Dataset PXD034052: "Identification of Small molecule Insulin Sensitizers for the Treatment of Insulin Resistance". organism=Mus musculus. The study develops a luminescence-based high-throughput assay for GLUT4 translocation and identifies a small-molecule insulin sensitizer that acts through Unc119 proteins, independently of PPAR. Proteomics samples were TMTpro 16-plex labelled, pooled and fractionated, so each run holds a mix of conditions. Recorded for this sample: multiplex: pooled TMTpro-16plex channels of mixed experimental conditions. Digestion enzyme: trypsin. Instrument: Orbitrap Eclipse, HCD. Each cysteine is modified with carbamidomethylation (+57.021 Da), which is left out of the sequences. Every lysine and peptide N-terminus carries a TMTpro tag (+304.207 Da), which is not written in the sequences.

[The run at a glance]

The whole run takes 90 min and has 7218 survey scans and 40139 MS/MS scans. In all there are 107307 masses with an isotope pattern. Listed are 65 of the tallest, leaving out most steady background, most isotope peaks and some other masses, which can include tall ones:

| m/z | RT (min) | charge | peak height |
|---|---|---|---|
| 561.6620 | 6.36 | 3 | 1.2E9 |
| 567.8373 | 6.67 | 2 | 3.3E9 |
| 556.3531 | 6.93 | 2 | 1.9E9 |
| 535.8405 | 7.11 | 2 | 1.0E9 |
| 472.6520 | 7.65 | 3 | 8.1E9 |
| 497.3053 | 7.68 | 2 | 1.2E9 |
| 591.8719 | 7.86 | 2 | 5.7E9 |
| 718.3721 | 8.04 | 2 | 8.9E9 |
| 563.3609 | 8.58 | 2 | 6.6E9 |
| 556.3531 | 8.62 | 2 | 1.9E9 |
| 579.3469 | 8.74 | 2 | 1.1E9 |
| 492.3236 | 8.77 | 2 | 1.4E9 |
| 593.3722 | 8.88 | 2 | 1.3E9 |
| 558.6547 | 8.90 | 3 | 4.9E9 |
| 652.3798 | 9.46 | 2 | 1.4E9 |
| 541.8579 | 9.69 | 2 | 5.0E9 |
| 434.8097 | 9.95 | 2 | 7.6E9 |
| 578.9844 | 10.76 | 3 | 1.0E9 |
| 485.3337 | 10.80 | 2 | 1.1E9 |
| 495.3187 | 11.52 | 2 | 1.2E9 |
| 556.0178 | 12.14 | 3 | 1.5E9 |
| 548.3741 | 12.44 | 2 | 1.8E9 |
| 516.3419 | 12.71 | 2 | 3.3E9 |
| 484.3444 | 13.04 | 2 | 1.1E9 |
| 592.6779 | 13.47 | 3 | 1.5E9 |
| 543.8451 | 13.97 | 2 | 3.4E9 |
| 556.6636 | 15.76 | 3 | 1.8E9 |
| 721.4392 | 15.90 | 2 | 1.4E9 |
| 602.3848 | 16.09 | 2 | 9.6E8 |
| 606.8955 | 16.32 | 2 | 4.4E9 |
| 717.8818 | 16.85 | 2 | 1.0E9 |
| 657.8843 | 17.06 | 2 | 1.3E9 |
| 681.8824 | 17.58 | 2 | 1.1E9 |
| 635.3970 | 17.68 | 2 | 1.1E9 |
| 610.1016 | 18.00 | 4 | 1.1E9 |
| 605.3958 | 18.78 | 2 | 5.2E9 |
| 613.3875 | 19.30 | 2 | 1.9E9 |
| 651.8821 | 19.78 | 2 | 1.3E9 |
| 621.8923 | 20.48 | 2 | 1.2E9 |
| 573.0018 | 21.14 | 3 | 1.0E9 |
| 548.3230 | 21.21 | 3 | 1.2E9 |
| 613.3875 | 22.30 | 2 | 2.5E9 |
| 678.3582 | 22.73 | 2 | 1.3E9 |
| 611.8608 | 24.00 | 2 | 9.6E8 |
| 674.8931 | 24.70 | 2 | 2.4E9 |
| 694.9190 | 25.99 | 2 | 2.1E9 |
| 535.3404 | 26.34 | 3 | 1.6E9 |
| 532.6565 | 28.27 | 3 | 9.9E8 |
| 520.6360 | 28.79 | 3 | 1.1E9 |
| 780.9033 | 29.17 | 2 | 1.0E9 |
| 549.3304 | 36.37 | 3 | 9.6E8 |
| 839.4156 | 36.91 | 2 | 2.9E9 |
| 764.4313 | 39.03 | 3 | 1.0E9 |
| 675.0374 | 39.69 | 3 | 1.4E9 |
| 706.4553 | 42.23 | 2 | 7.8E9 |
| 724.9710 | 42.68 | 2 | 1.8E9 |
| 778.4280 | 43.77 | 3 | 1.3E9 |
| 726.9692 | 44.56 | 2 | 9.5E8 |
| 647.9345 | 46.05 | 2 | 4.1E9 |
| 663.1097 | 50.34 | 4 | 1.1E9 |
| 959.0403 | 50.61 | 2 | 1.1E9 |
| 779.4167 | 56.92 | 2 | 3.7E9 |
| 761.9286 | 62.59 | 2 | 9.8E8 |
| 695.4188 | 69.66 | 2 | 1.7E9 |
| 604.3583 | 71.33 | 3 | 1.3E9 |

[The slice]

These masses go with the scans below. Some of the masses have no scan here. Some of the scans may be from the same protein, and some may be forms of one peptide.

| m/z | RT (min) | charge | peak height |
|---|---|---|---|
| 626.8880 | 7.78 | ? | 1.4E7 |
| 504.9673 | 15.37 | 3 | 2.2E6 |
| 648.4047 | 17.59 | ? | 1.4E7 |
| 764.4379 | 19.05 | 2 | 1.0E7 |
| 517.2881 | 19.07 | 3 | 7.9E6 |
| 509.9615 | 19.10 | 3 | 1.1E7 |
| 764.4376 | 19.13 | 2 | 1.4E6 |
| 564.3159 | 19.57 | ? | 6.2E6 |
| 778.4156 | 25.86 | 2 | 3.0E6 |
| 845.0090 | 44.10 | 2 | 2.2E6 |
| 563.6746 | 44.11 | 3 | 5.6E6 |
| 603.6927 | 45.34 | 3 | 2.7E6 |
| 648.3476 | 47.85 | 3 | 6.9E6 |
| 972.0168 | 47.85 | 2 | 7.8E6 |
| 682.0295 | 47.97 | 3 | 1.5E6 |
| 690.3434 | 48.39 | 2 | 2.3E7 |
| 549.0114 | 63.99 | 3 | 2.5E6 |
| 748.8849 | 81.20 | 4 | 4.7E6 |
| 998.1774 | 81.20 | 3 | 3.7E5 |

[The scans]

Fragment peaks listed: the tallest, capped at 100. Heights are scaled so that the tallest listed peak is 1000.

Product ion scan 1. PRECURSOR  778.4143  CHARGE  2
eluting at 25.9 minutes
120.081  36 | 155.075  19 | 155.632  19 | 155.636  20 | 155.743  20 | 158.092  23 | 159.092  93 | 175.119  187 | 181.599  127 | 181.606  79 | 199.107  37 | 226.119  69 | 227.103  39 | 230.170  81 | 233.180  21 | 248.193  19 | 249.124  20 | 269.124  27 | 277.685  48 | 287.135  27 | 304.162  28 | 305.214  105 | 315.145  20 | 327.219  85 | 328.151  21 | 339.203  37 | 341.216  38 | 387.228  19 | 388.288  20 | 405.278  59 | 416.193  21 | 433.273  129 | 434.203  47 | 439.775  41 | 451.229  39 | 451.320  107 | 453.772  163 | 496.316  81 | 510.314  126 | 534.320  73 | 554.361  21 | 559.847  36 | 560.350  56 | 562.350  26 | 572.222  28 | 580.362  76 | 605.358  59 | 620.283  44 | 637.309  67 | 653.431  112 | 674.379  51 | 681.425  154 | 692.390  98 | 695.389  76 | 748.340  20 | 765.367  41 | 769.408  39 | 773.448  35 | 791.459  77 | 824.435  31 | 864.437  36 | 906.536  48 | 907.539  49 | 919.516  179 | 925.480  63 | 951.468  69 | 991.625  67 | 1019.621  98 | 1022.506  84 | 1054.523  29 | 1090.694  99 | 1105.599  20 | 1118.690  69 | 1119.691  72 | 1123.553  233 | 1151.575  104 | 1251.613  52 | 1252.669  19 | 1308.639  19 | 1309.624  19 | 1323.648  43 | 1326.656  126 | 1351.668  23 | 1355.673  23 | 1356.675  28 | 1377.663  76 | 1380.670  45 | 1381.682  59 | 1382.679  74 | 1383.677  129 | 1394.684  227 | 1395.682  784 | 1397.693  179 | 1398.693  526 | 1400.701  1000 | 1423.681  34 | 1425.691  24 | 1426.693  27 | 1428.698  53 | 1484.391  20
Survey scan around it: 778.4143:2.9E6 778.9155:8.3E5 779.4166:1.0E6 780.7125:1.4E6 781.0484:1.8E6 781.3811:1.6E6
Assignments: y1 +R = 175.119, y2 +E = 304.162, y3 +F = 451.229, y4 +W = 637.309, y5 +Q = 765.367, y6 +V = 864.437, y7 +S = 951.468, y8 +A = 1022.506, y9 +T = 1123.553, b1 +Q = 433.273, b2 +T = 534.320, b3 +A = 605.358, b4 +S = 692.390, b5 +V = 791.459, b6 +Q = 919.516, b7 +W = 1105.599, b8 +F = 1252.669, y1-NH3 = 158.092, y2-NH3 = 287.135, y3-NH3 = 434.203, y4-NH3 = 620.283, y5-NH3 = 748.340, b4-H2O = 674.379, b5-H2O = 773.448, a1 = 405.278, p-H2O^2 = 769.408, Imm-F = 120.081, Imm-W = 159.092, tag ion = 305.214
Candidates, best first:
* QTASVQWFER (99%)
Protein: Adenylosuccinate lyase (Adsl, P54822)

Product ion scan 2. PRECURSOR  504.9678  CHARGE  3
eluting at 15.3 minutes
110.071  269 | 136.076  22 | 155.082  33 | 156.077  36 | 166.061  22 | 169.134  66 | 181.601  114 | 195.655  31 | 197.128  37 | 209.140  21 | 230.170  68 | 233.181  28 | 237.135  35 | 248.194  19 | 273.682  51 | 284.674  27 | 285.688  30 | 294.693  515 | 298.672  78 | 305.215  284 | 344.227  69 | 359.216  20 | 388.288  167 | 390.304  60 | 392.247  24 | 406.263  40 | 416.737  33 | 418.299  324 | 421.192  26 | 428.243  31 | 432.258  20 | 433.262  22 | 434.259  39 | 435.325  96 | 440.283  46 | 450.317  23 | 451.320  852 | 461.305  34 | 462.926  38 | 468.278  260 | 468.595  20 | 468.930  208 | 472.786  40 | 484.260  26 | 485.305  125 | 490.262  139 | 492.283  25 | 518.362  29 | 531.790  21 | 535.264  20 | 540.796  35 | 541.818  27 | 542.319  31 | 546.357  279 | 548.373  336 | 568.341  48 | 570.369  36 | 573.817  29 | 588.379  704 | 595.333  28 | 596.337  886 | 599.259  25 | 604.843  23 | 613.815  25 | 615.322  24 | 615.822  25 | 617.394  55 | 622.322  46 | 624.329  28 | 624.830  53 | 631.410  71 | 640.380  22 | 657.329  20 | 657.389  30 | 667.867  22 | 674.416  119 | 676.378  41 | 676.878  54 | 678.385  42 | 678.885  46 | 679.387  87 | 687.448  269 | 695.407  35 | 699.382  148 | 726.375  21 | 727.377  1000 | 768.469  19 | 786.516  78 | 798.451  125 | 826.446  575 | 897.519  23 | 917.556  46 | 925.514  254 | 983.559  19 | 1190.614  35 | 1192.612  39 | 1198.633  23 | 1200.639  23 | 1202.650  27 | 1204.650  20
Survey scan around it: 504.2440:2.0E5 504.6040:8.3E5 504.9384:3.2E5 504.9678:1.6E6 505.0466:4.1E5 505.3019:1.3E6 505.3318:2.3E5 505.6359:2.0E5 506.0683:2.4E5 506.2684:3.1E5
Assignments: y1 +K = 451.320, y2 +H = 588.379, y2^2 = 294.693, y3 +V = 687.448, y3^2 = 344.227, y4 +V = 786.516, y5 +M = 917.556, b1 +Y = 468.278, b2 +Q = 596.337, b3 +M = 727.377, b4 +V = 826.446, b5 +V = 925.514, b6^2 +H = 531.790, y2-H2O = 570.369, a1 = 440.283, a2 = 568.341, a3 = 699.382, a4 = 798.451, a5 = 897.519, int(VH-CO) = 209.140, int(VH) = 237.135, Imm-H = 110.071, Imm-Y = 136.076, tag ion = 305.215
Candidates, best first:
* YQMVVHK (99%)
Protein: Arginyl-tRNA--protein transferase 1 (Ate1, Q9Z2A5)

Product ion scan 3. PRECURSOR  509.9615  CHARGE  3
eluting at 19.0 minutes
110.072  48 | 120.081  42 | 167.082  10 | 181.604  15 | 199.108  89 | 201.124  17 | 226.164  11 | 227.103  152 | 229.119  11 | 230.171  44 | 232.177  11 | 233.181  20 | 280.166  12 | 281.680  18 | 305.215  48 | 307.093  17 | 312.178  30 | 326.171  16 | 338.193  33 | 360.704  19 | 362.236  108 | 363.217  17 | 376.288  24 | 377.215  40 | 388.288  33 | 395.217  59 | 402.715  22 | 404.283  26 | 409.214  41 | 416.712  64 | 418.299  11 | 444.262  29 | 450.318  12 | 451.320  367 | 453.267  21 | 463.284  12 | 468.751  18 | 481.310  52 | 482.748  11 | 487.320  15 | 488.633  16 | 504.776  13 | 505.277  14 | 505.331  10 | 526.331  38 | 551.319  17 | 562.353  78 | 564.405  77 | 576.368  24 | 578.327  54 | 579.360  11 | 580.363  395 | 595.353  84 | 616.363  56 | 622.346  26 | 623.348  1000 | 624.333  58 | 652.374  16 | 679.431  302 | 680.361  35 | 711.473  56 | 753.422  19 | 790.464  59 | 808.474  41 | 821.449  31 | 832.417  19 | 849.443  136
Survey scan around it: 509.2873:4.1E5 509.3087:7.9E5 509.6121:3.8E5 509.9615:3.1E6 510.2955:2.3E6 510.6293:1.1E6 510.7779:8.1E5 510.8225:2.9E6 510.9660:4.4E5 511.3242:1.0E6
Assignments: y1 +K = 451.320, y1^2 = 226.164, y2 +E = 580.363, y3 +V = 679.431, y4 +E = 808.474, y5^2 +P = 453.267, b1 +G = 362.236, b3 +FN = 623.348, b5 +PE = 849.443, y2-H2O = 562.353, y2-H2O^2 = 281.680, y4-H2O = 790.464, y5-H2O^2 = 444.262, b5-NH3 = 832.417, a2 = 481.310, a3 = 595.353, a5 = 821.449, int(PE-CO) = 199.108, int(EV-CO) = 201.124, int(PE) = 227.103, int(EV) = 229.119, int(PEV) = 326.171, Imm-F = 120.081, tag ion = 305.215
Candidates, best first:
* GFNPEVEK (99%)
Protein: M-phase phosphoprotein 6 (Mphosph6, Q9D1Q1)

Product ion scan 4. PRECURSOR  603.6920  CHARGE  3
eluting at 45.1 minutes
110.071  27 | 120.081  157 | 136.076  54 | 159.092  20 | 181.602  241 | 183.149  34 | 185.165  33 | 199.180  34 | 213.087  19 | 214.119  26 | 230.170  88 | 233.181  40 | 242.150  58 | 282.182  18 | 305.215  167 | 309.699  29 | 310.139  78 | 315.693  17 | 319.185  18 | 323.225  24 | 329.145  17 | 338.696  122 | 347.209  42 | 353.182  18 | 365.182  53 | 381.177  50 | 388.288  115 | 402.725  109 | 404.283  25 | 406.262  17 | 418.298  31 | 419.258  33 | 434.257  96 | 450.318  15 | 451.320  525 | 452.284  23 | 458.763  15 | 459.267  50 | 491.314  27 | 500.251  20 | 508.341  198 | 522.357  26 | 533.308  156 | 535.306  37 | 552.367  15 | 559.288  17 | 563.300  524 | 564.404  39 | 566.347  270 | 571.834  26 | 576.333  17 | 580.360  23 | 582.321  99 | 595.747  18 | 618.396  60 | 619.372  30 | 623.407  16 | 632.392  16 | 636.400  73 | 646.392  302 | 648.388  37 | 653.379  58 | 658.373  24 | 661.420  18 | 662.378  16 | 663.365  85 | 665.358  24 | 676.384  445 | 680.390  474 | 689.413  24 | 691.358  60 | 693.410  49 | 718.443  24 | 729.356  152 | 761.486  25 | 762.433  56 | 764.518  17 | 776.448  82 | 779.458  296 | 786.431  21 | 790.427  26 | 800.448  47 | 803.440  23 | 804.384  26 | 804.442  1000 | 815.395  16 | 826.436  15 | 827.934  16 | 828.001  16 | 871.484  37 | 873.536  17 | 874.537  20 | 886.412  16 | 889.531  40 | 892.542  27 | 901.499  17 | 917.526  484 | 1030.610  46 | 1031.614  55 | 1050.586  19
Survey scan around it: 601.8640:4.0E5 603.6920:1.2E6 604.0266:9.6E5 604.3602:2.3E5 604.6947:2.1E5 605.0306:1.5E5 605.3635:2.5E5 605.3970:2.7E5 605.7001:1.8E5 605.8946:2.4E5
Assignments: y1 +K = 451.320, y2 +D = 566.347, y3 +N = 680.390, y4 +V = 779.458, y5 +I = 892.542, b1 +E = 434.257, b2 +E = 563.300, b3 +L = 676.384, b4 +Q = 804.442, b5 +L = 917.526, b6 +I = 1030.610, y3-H2O = 662.378, y3-NH3 = 663.365, y4-NH3 = 762.433, y5-H2O = 874.537, b3-H2O = 658.373, b4-H2O = 786.431, a1 = 406.262, a2 = 535.306, a3 = 648.388, a4 = 776.448, a5 = 889.531, int(VN) = 214.119, int(LQ) = 242.150, int(VND) = 329.145, tag ion = 305.215, b6+i = 1031.614
Candidates, best first:
* EELQLIVNDK (99%)
Protein: 26S proteasome regulatory subunit 8 (Psmc5, P62196)

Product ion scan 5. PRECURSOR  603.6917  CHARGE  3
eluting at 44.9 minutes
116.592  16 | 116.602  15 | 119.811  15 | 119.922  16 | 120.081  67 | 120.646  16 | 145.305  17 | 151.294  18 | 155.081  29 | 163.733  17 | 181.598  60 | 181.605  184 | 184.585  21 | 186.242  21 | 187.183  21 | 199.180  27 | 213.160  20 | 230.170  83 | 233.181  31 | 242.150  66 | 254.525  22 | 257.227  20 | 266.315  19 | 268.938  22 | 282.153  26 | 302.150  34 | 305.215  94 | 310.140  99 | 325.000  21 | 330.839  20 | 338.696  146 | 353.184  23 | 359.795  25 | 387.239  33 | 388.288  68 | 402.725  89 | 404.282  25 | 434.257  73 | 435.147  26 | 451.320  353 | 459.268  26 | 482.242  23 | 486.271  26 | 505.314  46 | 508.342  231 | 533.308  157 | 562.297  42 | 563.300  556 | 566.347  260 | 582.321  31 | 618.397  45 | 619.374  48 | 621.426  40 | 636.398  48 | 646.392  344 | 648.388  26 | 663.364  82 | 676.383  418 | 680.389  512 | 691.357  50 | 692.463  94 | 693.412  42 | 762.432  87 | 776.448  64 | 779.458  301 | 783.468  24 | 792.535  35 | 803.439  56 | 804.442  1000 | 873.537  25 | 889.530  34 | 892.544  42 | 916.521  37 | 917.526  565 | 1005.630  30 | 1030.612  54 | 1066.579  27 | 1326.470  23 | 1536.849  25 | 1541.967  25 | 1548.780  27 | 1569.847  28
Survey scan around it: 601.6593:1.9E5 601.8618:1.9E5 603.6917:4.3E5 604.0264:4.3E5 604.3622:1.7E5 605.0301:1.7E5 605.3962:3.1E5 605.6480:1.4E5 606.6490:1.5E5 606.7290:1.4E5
Same precursor as scan 4 and at about the same time. Recurring here: that scan's b4, b5, b6, y1, y2, y3, y4 and y5.
Assignments: y1 +K = 451.320, y2 +D = 566.347, y3 +N = 680.389, y4 +V = 779.458, y5 +I = 892.544, y6 +L = 1005.630, b1 +E = 434.257, b2 +E = 563.300, b3 +L = 676.383, b4 +Q = 804.442, b5 +L = 917.526, b6 +I = 1030.612, y3-NH3 = 663.364, y4-NH3 = 762.432, a3 = 648.388, a4 = 776.448, a5 = 889.530, int(IV) = 213.160, int(LQ) = 242.150, tag ion = 305.215
Candidates, best first:
* EELQLIVNDK (99%)
Protein: 26S proteasome regulatory subunit 8 (Psmc5, P62196)

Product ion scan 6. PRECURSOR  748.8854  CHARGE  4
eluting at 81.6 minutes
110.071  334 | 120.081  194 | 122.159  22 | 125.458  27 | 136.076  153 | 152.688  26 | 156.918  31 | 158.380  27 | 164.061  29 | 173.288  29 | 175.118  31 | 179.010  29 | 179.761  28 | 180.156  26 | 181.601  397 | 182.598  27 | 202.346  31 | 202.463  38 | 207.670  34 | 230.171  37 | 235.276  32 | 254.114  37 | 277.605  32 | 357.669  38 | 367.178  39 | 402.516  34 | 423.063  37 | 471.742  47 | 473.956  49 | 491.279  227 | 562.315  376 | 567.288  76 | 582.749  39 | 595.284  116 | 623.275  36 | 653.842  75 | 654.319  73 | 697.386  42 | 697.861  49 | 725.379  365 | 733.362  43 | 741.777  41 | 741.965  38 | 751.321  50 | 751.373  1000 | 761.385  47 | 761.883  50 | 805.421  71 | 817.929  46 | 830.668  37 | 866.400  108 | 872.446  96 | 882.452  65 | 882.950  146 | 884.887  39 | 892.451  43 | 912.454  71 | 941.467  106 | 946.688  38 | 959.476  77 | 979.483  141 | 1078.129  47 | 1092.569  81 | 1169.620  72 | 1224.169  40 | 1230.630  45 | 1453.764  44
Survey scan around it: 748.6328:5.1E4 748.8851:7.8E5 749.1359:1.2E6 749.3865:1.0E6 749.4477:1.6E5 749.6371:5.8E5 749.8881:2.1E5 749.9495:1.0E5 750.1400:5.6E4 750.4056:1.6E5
Assignments: y1 +R = 175.118, y5 = 567.288, y6 +S = 654.319, y7 +P = 751.373, y8 +D = 866.400, y9 +L = 979.483, y10 +L = 1092.569, y16^2 = 912.454, b2 +AD = 491.279, b3 +A = 562.315, b4 +Y = 725.379, b5 +F = 872.446, b6 +S = 959.476, b8 +PI = 1169.620, b9^2 +H = 653.842, b11^2 +SQ = 761.385, b12^2 +L = 817.929, b13^2 +E = 882.452, y7-H2O = 733.362, b6-H2O = 941.467, a4 = 697.386, Imm-H = 110.071, Imm-F = 120.081, Imm-Y = 136.076, b11^2+i = 761.883
Candidates, best first:
* ADAYFSPIHSQLEHLLDPSSFTGR (99%)
Protein: Adenylosuccinate lyase (Adsl, P54822)

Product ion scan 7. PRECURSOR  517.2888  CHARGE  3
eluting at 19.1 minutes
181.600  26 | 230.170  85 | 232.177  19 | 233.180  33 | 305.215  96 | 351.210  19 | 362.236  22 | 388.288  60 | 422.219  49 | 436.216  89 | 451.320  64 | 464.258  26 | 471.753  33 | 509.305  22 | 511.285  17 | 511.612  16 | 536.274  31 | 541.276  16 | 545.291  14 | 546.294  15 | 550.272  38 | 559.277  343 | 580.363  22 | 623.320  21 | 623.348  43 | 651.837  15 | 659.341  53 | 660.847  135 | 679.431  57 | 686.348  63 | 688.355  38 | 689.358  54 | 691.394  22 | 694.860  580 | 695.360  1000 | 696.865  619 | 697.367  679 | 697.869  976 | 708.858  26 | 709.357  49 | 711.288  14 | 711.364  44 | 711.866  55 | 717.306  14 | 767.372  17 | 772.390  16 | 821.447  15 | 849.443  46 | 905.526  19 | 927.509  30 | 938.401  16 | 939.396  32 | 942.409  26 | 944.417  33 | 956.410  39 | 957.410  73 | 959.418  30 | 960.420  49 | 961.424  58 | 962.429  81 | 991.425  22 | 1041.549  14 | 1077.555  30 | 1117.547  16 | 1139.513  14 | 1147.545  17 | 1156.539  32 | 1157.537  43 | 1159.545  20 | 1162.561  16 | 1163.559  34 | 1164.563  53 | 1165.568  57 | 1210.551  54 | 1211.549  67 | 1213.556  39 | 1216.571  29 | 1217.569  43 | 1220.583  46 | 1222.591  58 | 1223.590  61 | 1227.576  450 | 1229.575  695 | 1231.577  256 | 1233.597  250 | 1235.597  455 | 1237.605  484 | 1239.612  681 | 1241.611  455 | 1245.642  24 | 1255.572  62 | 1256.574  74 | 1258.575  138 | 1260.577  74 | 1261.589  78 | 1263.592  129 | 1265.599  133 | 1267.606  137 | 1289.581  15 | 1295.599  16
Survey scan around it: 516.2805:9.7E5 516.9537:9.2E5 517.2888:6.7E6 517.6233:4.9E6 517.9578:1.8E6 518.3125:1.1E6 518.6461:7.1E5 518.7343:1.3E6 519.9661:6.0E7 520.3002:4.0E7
Assignments: nothing assigned
Candidates, best first: not identified

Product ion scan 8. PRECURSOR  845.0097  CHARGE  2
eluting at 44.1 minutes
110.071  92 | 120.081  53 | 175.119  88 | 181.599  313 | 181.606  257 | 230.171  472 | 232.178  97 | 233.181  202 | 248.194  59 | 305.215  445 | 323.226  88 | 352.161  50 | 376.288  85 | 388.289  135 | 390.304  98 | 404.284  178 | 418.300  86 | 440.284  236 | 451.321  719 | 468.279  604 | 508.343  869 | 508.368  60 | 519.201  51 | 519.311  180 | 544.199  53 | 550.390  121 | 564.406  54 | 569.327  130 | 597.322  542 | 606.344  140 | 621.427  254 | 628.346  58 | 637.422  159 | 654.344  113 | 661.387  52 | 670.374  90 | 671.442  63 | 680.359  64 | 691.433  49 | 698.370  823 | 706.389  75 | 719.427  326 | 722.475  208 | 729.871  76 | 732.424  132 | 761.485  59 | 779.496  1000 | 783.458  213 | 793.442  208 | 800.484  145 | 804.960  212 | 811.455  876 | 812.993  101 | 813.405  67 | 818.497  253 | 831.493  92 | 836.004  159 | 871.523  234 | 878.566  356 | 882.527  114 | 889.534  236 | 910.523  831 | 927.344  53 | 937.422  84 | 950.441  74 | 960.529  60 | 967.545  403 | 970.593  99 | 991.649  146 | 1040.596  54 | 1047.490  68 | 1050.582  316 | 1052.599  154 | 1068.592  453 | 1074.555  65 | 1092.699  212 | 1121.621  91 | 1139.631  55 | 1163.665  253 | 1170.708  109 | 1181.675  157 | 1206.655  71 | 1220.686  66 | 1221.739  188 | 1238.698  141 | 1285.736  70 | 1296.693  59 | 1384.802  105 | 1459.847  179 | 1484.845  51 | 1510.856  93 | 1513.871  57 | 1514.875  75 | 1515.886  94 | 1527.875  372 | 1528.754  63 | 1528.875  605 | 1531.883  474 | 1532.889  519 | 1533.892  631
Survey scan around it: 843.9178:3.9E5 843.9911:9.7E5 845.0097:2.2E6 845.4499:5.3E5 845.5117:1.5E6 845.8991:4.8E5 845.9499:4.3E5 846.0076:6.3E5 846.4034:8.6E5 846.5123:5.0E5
Assignments: y1 +K = 451.321, y2 +G = 508.343, y3 +I = 621.427, y4 +T = 722.475, y5 +G = 779.496, y6 +V = 878.566, y7 +L = 991.649, y8 +T = 1092.699, y9 +E = 1221.739, b1 +Y = 468.279, b2 +E = 597.322, b3 +T = 698.370, b4 +L = 811.455, b5 +V = 910.523, b6 +G = 967.545, b7 +T = 1068.592, b8 +I = 1181.675, b9 +G = 1238.698, y5-H2O = 761.485, b3-H2O = 680.359, b4-H2O = 793.442, b7-H2O = 1050.582, b8-H2O = 1163.665, b9-H2O = 1220.686, a1 = 440.284, a2 = 569.327, a3 = 670.374, a4 = 783.458, a5 = 882.527, a7 = 1040.596, p-H2O^2 = 836.004, tag ion = 305.215
Candidates, best first:
* YETLVGTIGK (99%)
Protein: M-phase phosphoprotein 6 (Mphosph6, Q9D1Q1)

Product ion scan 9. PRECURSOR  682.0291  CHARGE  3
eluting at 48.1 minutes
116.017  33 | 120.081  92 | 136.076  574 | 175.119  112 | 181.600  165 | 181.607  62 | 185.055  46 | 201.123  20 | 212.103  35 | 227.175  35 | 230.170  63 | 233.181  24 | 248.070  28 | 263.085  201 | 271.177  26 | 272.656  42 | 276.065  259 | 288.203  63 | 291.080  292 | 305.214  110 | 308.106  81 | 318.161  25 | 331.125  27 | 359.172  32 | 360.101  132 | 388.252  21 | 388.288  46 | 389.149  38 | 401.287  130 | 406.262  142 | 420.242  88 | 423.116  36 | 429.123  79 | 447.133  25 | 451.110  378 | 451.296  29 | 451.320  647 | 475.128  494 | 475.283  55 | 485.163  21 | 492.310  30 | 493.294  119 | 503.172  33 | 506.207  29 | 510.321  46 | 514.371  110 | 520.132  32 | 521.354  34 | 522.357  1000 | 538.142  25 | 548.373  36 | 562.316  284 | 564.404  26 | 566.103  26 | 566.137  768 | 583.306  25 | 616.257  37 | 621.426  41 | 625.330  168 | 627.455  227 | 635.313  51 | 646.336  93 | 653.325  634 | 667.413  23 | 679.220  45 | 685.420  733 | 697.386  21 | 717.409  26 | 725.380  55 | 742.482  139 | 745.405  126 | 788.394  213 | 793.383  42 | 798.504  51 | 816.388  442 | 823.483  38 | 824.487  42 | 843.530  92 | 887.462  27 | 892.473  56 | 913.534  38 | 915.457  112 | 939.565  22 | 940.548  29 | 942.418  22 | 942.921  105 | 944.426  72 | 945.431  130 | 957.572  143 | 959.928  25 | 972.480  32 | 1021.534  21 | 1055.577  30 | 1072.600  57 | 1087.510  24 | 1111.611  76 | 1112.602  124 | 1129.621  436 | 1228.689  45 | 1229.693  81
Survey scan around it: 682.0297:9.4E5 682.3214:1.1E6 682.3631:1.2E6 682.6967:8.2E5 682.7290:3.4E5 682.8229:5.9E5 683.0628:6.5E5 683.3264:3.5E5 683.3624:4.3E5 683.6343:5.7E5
Assignments: y1 +R = 175.119, y2 +L = 288.203, y3 +I = 401.287, y4 +I = 514.371, y5 +L = 627.455, y6 +D = 742.482, y7 +T = 843.530, y8 +N = 957.572, y9 +D = 1072.600, y10 +G = 1129.621, y11 +V = 1228.689, b1 +T = 406.262, b2 +S = 493.294, b3 +C = 653.325, b4 +Y = 816.388, b5 +V = 915.457, b6 +G = 972.480, b7 +D = 1087.510, y2-NH3 = 271.177, y8-H2O = 939.565, y8-NH3 = 940.548, y9-NH3 = 1055.577, y10-H2O = 1111.611, y10-NH3 = 1112.602, b2-H2O = 475.283, b3-H2O = 635.313, a3 = 625.330, a4 = 788.394, a5 = 887.462, int(DNT) = 331.125, Imm-Y = 136.076, tag ion = 305.214
Candidates, best first:
* TSCYVGDNTDLIILR (99%)
Protein: Adenylosuccinate lyase (Adsl, P54822)

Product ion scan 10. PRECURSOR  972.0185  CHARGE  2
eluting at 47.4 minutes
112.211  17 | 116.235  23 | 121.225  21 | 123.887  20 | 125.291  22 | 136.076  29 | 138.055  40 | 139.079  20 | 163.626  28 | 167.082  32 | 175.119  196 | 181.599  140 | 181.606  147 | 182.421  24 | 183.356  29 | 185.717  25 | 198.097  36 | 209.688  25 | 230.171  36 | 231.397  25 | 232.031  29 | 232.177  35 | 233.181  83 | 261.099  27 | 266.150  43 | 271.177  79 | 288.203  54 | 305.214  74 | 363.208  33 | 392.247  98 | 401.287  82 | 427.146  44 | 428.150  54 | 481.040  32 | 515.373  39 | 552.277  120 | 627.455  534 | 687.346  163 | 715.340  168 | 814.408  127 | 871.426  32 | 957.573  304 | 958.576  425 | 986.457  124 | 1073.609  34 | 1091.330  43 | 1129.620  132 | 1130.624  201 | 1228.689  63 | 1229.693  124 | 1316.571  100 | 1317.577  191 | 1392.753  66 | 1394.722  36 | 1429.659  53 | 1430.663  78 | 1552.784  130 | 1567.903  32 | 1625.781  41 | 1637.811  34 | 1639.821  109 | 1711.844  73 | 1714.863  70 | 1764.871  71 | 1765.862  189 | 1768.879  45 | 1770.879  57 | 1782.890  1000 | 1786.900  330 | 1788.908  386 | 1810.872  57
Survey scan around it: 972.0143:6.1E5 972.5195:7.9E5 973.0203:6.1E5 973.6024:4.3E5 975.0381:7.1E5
Against scan 9, this peptide measures about 101.04 Da lighter. The peaks in common include scan 9's y1, y2, y3, y5, y8, y10 and y11. Shifted by that mass: that scan's b2 to 392.247 (b1 here), b3 to 552.277 (b2 here), b4 to 715.340 (b3 here), b5 to 814.408 (b4 here), b6 to 871.426 (b5 here).
Assignments: y1 +R = 175.119, y2 +L = 288.203, y3 +I = 401.287, y5 +LI = 627.455, y8 +NTD = 957.573, y10 +GD = 1129.620, y11 +V = 1228.689, b1 +S = 392.247, b2 +C = 552.277, b3 +Y = 715.340, b4 +V = 814.408, b5 +G = 871.426, b6 +D = 986.457, b9 +NTD = 1316.571, b10 +L = 1429.659, y2-NH3 = 271.177, b12-H2O = 1637.811, a3 = 687.346, Imm-Y = 136.076, tag ion = 305.214, b10+i = 1430.663
Candidates, best first:
* SCYVGDNTDLIILR (99%)
Protein: Adenylosuccinate lyase (Adsl, P54822)

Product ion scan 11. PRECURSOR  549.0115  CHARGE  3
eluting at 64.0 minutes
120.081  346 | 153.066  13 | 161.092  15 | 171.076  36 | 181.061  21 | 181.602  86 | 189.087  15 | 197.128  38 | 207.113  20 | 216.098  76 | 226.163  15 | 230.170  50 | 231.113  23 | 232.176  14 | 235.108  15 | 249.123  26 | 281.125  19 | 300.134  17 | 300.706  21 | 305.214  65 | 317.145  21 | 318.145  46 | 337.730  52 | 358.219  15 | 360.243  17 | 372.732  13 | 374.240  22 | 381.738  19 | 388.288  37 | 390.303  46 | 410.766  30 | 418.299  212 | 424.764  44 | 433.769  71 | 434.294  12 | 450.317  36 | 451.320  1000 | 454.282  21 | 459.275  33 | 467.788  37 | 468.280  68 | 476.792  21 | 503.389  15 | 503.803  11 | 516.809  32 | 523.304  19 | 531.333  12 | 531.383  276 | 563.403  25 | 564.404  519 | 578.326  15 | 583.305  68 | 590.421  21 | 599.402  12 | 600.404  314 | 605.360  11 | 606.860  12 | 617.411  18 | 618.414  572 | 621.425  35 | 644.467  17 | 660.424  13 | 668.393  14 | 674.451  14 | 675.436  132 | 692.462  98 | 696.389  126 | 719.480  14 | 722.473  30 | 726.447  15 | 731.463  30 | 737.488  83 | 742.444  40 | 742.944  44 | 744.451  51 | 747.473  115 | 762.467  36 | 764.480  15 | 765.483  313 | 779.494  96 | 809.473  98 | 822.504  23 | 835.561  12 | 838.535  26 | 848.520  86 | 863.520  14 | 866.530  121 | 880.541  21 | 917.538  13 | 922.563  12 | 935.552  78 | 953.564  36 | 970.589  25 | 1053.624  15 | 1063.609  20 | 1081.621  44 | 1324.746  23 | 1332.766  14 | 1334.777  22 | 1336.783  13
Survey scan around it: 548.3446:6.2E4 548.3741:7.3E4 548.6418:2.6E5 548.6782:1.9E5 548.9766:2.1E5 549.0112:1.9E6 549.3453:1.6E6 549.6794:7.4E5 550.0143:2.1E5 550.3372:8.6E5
Assignments: y1 +K = 451.320, y1^2 = 226.163, y2 +L = 564.404, y3 +Q = 692.462, y4 +S = 779.494, y5 +T = 880.541, b1 +L = 418.299, b2 +L = 531.383, b3 +S = 618.414, b4 +F = 765.483, b5 +T = 866.530, b6 +S = 953.564, b7 +Q = 1081.621, y1-NH3 = 434.294, y3-H2O = 674.451, y3-NH3 = 675.436, y4-NH3 = 762.467, y4-NH3^2 = 381.738, y5-NH3 = 863.520, y8-H2O^2 = 605.360, b3-H2O = 600.404, b4-H2O = 747.473, b5-H2O = 848.520, b6-H2O = 935.552, b7-H2O = 1063.609, a1 = 390.303, a2 = 503.389, a3 = 590.421, a4 = 737.488, a5 = 838.535, a7 = 1053.624, int(TS-CO) = 161.092, int(TS-H2O) = 171.076, int(TS) = 189.087, int(SF-CO) = 207.113, int(SQ) = 216.098, int(FT-H2O) = 231.113, int(SF) = 235.108, int(FT) = 249.123, int(TSQ) = 317.145, Imm-F = 120.081, tag ion = 305.214
Candidates, best first:
* LLSFTSQLK (99%)
Protein: Solute carrier family 12 member 7 (Slc12a7, Q9WVL3)

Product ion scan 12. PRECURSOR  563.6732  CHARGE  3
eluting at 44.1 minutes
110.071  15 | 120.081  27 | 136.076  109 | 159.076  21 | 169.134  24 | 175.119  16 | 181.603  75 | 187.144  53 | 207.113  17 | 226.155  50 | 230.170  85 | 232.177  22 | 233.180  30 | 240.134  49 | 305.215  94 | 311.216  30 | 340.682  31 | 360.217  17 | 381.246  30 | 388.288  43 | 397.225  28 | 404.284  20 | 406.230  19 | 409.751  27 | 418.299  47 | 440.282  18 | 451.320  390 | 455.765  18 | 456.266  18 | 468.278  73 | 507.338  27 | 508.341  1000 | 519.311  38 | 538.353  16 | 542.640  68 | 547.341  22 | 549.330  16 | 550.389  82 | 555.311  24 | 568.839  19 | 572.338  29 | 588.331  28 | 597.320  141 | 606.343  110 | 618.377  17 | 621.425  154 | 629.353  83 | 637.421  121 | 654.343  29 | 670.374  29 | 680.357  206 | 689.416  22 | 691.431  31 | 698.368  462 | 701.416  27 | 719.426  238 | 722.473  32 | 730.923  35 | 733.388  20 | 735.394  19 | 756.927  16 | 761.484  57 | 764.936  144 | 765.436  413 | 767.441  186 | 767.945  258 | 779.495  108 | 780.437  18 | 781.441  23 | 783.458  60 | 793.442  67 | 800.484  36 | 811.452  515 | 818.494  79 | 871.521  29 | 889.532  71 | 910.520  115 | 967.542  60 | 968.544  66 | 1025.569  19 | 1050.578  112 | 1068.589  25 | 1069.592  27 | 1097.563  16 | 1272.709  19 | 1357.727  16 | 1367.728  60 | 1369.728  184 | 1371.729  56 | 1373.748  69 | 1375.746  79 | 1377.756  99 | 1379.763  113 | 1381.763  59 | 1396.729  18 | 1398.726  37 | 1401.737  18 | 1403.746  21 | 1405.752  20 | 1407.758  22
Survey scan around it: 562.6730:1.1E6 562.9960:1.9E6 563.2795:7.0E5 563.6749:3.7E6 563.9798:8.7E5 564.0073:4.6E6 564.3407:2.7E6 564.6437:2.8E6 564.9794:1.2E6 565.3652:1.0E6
Same neutral mass as scan 8, in a different charge state and at about the same time. The peaks in common include scan 8's b5, b6, b7, y1, y2, y3, y4 and y5.
Assignments: y1 +K = 451.320, y2 +G = 508.341, y3 +I = 621.425, y3^2 = 311.216, y4 +T = 722.473, y5 +G = 779.495, b1 +Y = 468.278, b2 +E = 597.320, b3 +T = 698.368, b4 +L = 811.452, b5 +V = 910.520, b6 +G = 967.542, b7 +T = 1068.589, y5-H2O = 761.484, y5-H2O^2 = 381.246, b3-H2O = 680.357, b4-H2O = 793.442, b7-H2O = 1050.578, a1 = 440.282, a3 = 670.374, a4 = 783.458, int(GT) = 159.076, Imm-Y = 136.076, tag ion = 305.215, b6+i = 968.544, b7+i = 1069.592
Candidates, best first:
* YETLVGTIGK (99%)
Protein: M-phase phosphoprotein 6 (Mphosph6, Q9D1Q1)

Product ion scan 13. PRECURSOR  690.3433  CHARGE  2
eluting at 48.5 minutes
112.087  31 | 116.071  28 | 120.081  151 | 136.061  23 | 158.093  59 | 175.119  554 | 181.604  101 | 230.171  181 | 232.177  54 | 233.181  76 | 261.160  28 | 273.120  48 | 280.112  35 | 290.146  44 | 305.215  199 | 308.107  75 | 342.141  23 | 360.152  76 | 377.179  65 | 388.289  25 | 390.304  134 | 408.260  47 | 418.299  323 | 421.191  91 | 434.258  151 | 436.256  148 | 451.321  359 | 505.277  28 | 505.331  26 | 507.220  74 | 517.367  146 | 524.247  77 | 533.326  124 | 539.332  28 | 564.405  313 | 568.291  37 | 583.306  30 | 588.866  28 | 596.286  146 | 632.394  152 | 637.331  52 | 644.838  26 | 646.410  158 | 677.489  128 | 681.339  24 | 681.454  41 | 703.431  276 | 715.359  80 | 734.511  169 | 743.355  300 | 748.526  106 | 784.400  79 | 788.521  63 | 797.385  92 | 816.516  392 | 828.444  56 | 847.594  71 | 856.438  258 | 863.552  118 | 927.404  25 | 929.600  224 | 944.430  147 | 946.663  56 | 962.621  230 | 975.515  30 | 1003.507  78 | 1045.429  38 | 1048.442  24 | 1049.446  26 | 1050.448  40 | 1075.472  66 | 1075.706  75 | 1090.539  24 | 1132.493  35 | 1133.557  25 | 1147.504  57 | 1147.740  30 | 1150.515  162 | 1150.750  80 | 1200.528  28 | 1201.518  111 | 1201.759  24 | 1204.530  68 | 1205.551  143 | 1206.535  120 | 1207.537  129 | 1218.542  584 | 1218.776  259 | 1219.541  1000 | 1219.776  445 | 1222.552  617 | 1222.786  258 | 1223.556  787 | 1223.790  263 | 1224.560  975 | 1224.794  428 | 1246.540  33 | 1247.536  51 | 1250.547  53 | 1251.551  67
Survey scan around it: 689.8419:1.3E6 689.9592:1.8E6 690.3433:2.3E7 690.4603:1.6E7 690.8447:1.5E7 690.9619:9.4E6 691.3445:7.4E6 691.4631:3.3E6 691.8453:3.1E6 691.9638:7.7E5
Assignments: y1 +R = 175.119, y2 +D = 290.146, y3 +S = 377.179, y4 +F = 524.247, y5 +L = 637.331, y6 +F = 784.400, y7 +C = 944.430, b1 +M = 436.256, b2 +C = 596.286, b3 +F = 743.355, b4 +L = 856.438, b5 +F = 1003.507, b6 +S = 1090.539, y1-NH3 = 158.093, y2-NH3 = 273.120, y3-NH3 = 360.152, y4-NH3 = 507.220, y7-NH3 = 927.404, a1 = 408.260, a2 = 568.291, a3 = 715.359, a4 = 828.444, a5 = 975.515, p-H2O^2 = 681.339, Imm-R-NH3 = 112.087, Imm-F = 120.081, tag ion = 305.215
Candidates, best first:
* MCFLFSDR (99%)
Protein: Adenylosuccinate lyase (Adsl, P54822)

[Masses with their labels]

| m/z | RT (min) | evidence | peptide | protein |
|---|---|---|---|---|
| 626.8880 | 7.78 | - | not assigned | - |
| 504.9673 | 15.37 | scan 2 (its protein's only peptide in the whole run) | YQMVVHK | Ate1 (rests on one peptide) |
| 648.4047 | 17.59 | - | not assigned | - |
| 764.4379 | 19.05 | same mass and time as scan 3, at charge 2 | GFNPEVEK | Mphosph6 |
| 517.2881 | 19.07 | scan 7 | not assigned | - |
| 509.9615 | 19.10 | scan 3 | GFNPEVEK | Mphosph6 |
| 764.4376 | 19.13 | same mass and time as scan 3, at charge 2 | GFNPEVEK | Mphosph6 |
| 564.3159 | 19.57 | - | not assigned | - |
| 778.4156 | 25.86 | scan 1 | QTASVQWFER | Adsl |
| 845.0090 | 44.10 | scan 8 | YETLVGTIGK | Mphosph6 |
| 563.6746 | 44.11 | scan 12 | YETLVGTIGK | Mphosph6 |
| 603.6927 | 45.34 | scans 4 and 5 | EELQLIVNDK | Psmc5 |
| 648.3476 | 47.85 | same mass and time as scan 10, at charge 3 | SCYVGDNTDLIILR | Adsl |
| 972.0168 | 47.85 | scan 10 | SCYVGDNTDLIILR | Adsl |
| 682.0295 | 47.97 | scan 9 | TSCYVGDNTDLIILR | Adsl |
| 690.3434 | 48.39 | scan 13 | MCFLFSDR | Adsl |
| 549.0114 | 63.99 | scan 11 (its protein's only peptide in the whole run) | LLSFTSQLK | Slc12a7 (rests on one peptide) |
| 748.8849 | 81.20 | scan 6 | ADAYFSPIHSQLEHLLDPSSFTGR | Adsl |
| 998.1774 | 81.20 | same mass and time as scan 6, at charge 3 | ADAYFSPIHSQLEHLLDPSSFTGR | Adsl |

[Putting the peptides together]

- Scans 1, 6, 9, 10 and 13: 5 peptides of Adenylosuccinate lyase (Adsl, P54822). These scans cover residues 26-33, 111-125, 320-329 and 429-452 of its 484 residues.
- Scans 3, 8 and 12: 2 peptides of M-phase phosphoprotein 6 (Mphosph6, Q9D1Q1). These scans cover residues 79-86 and 119-128 of its 161 residues.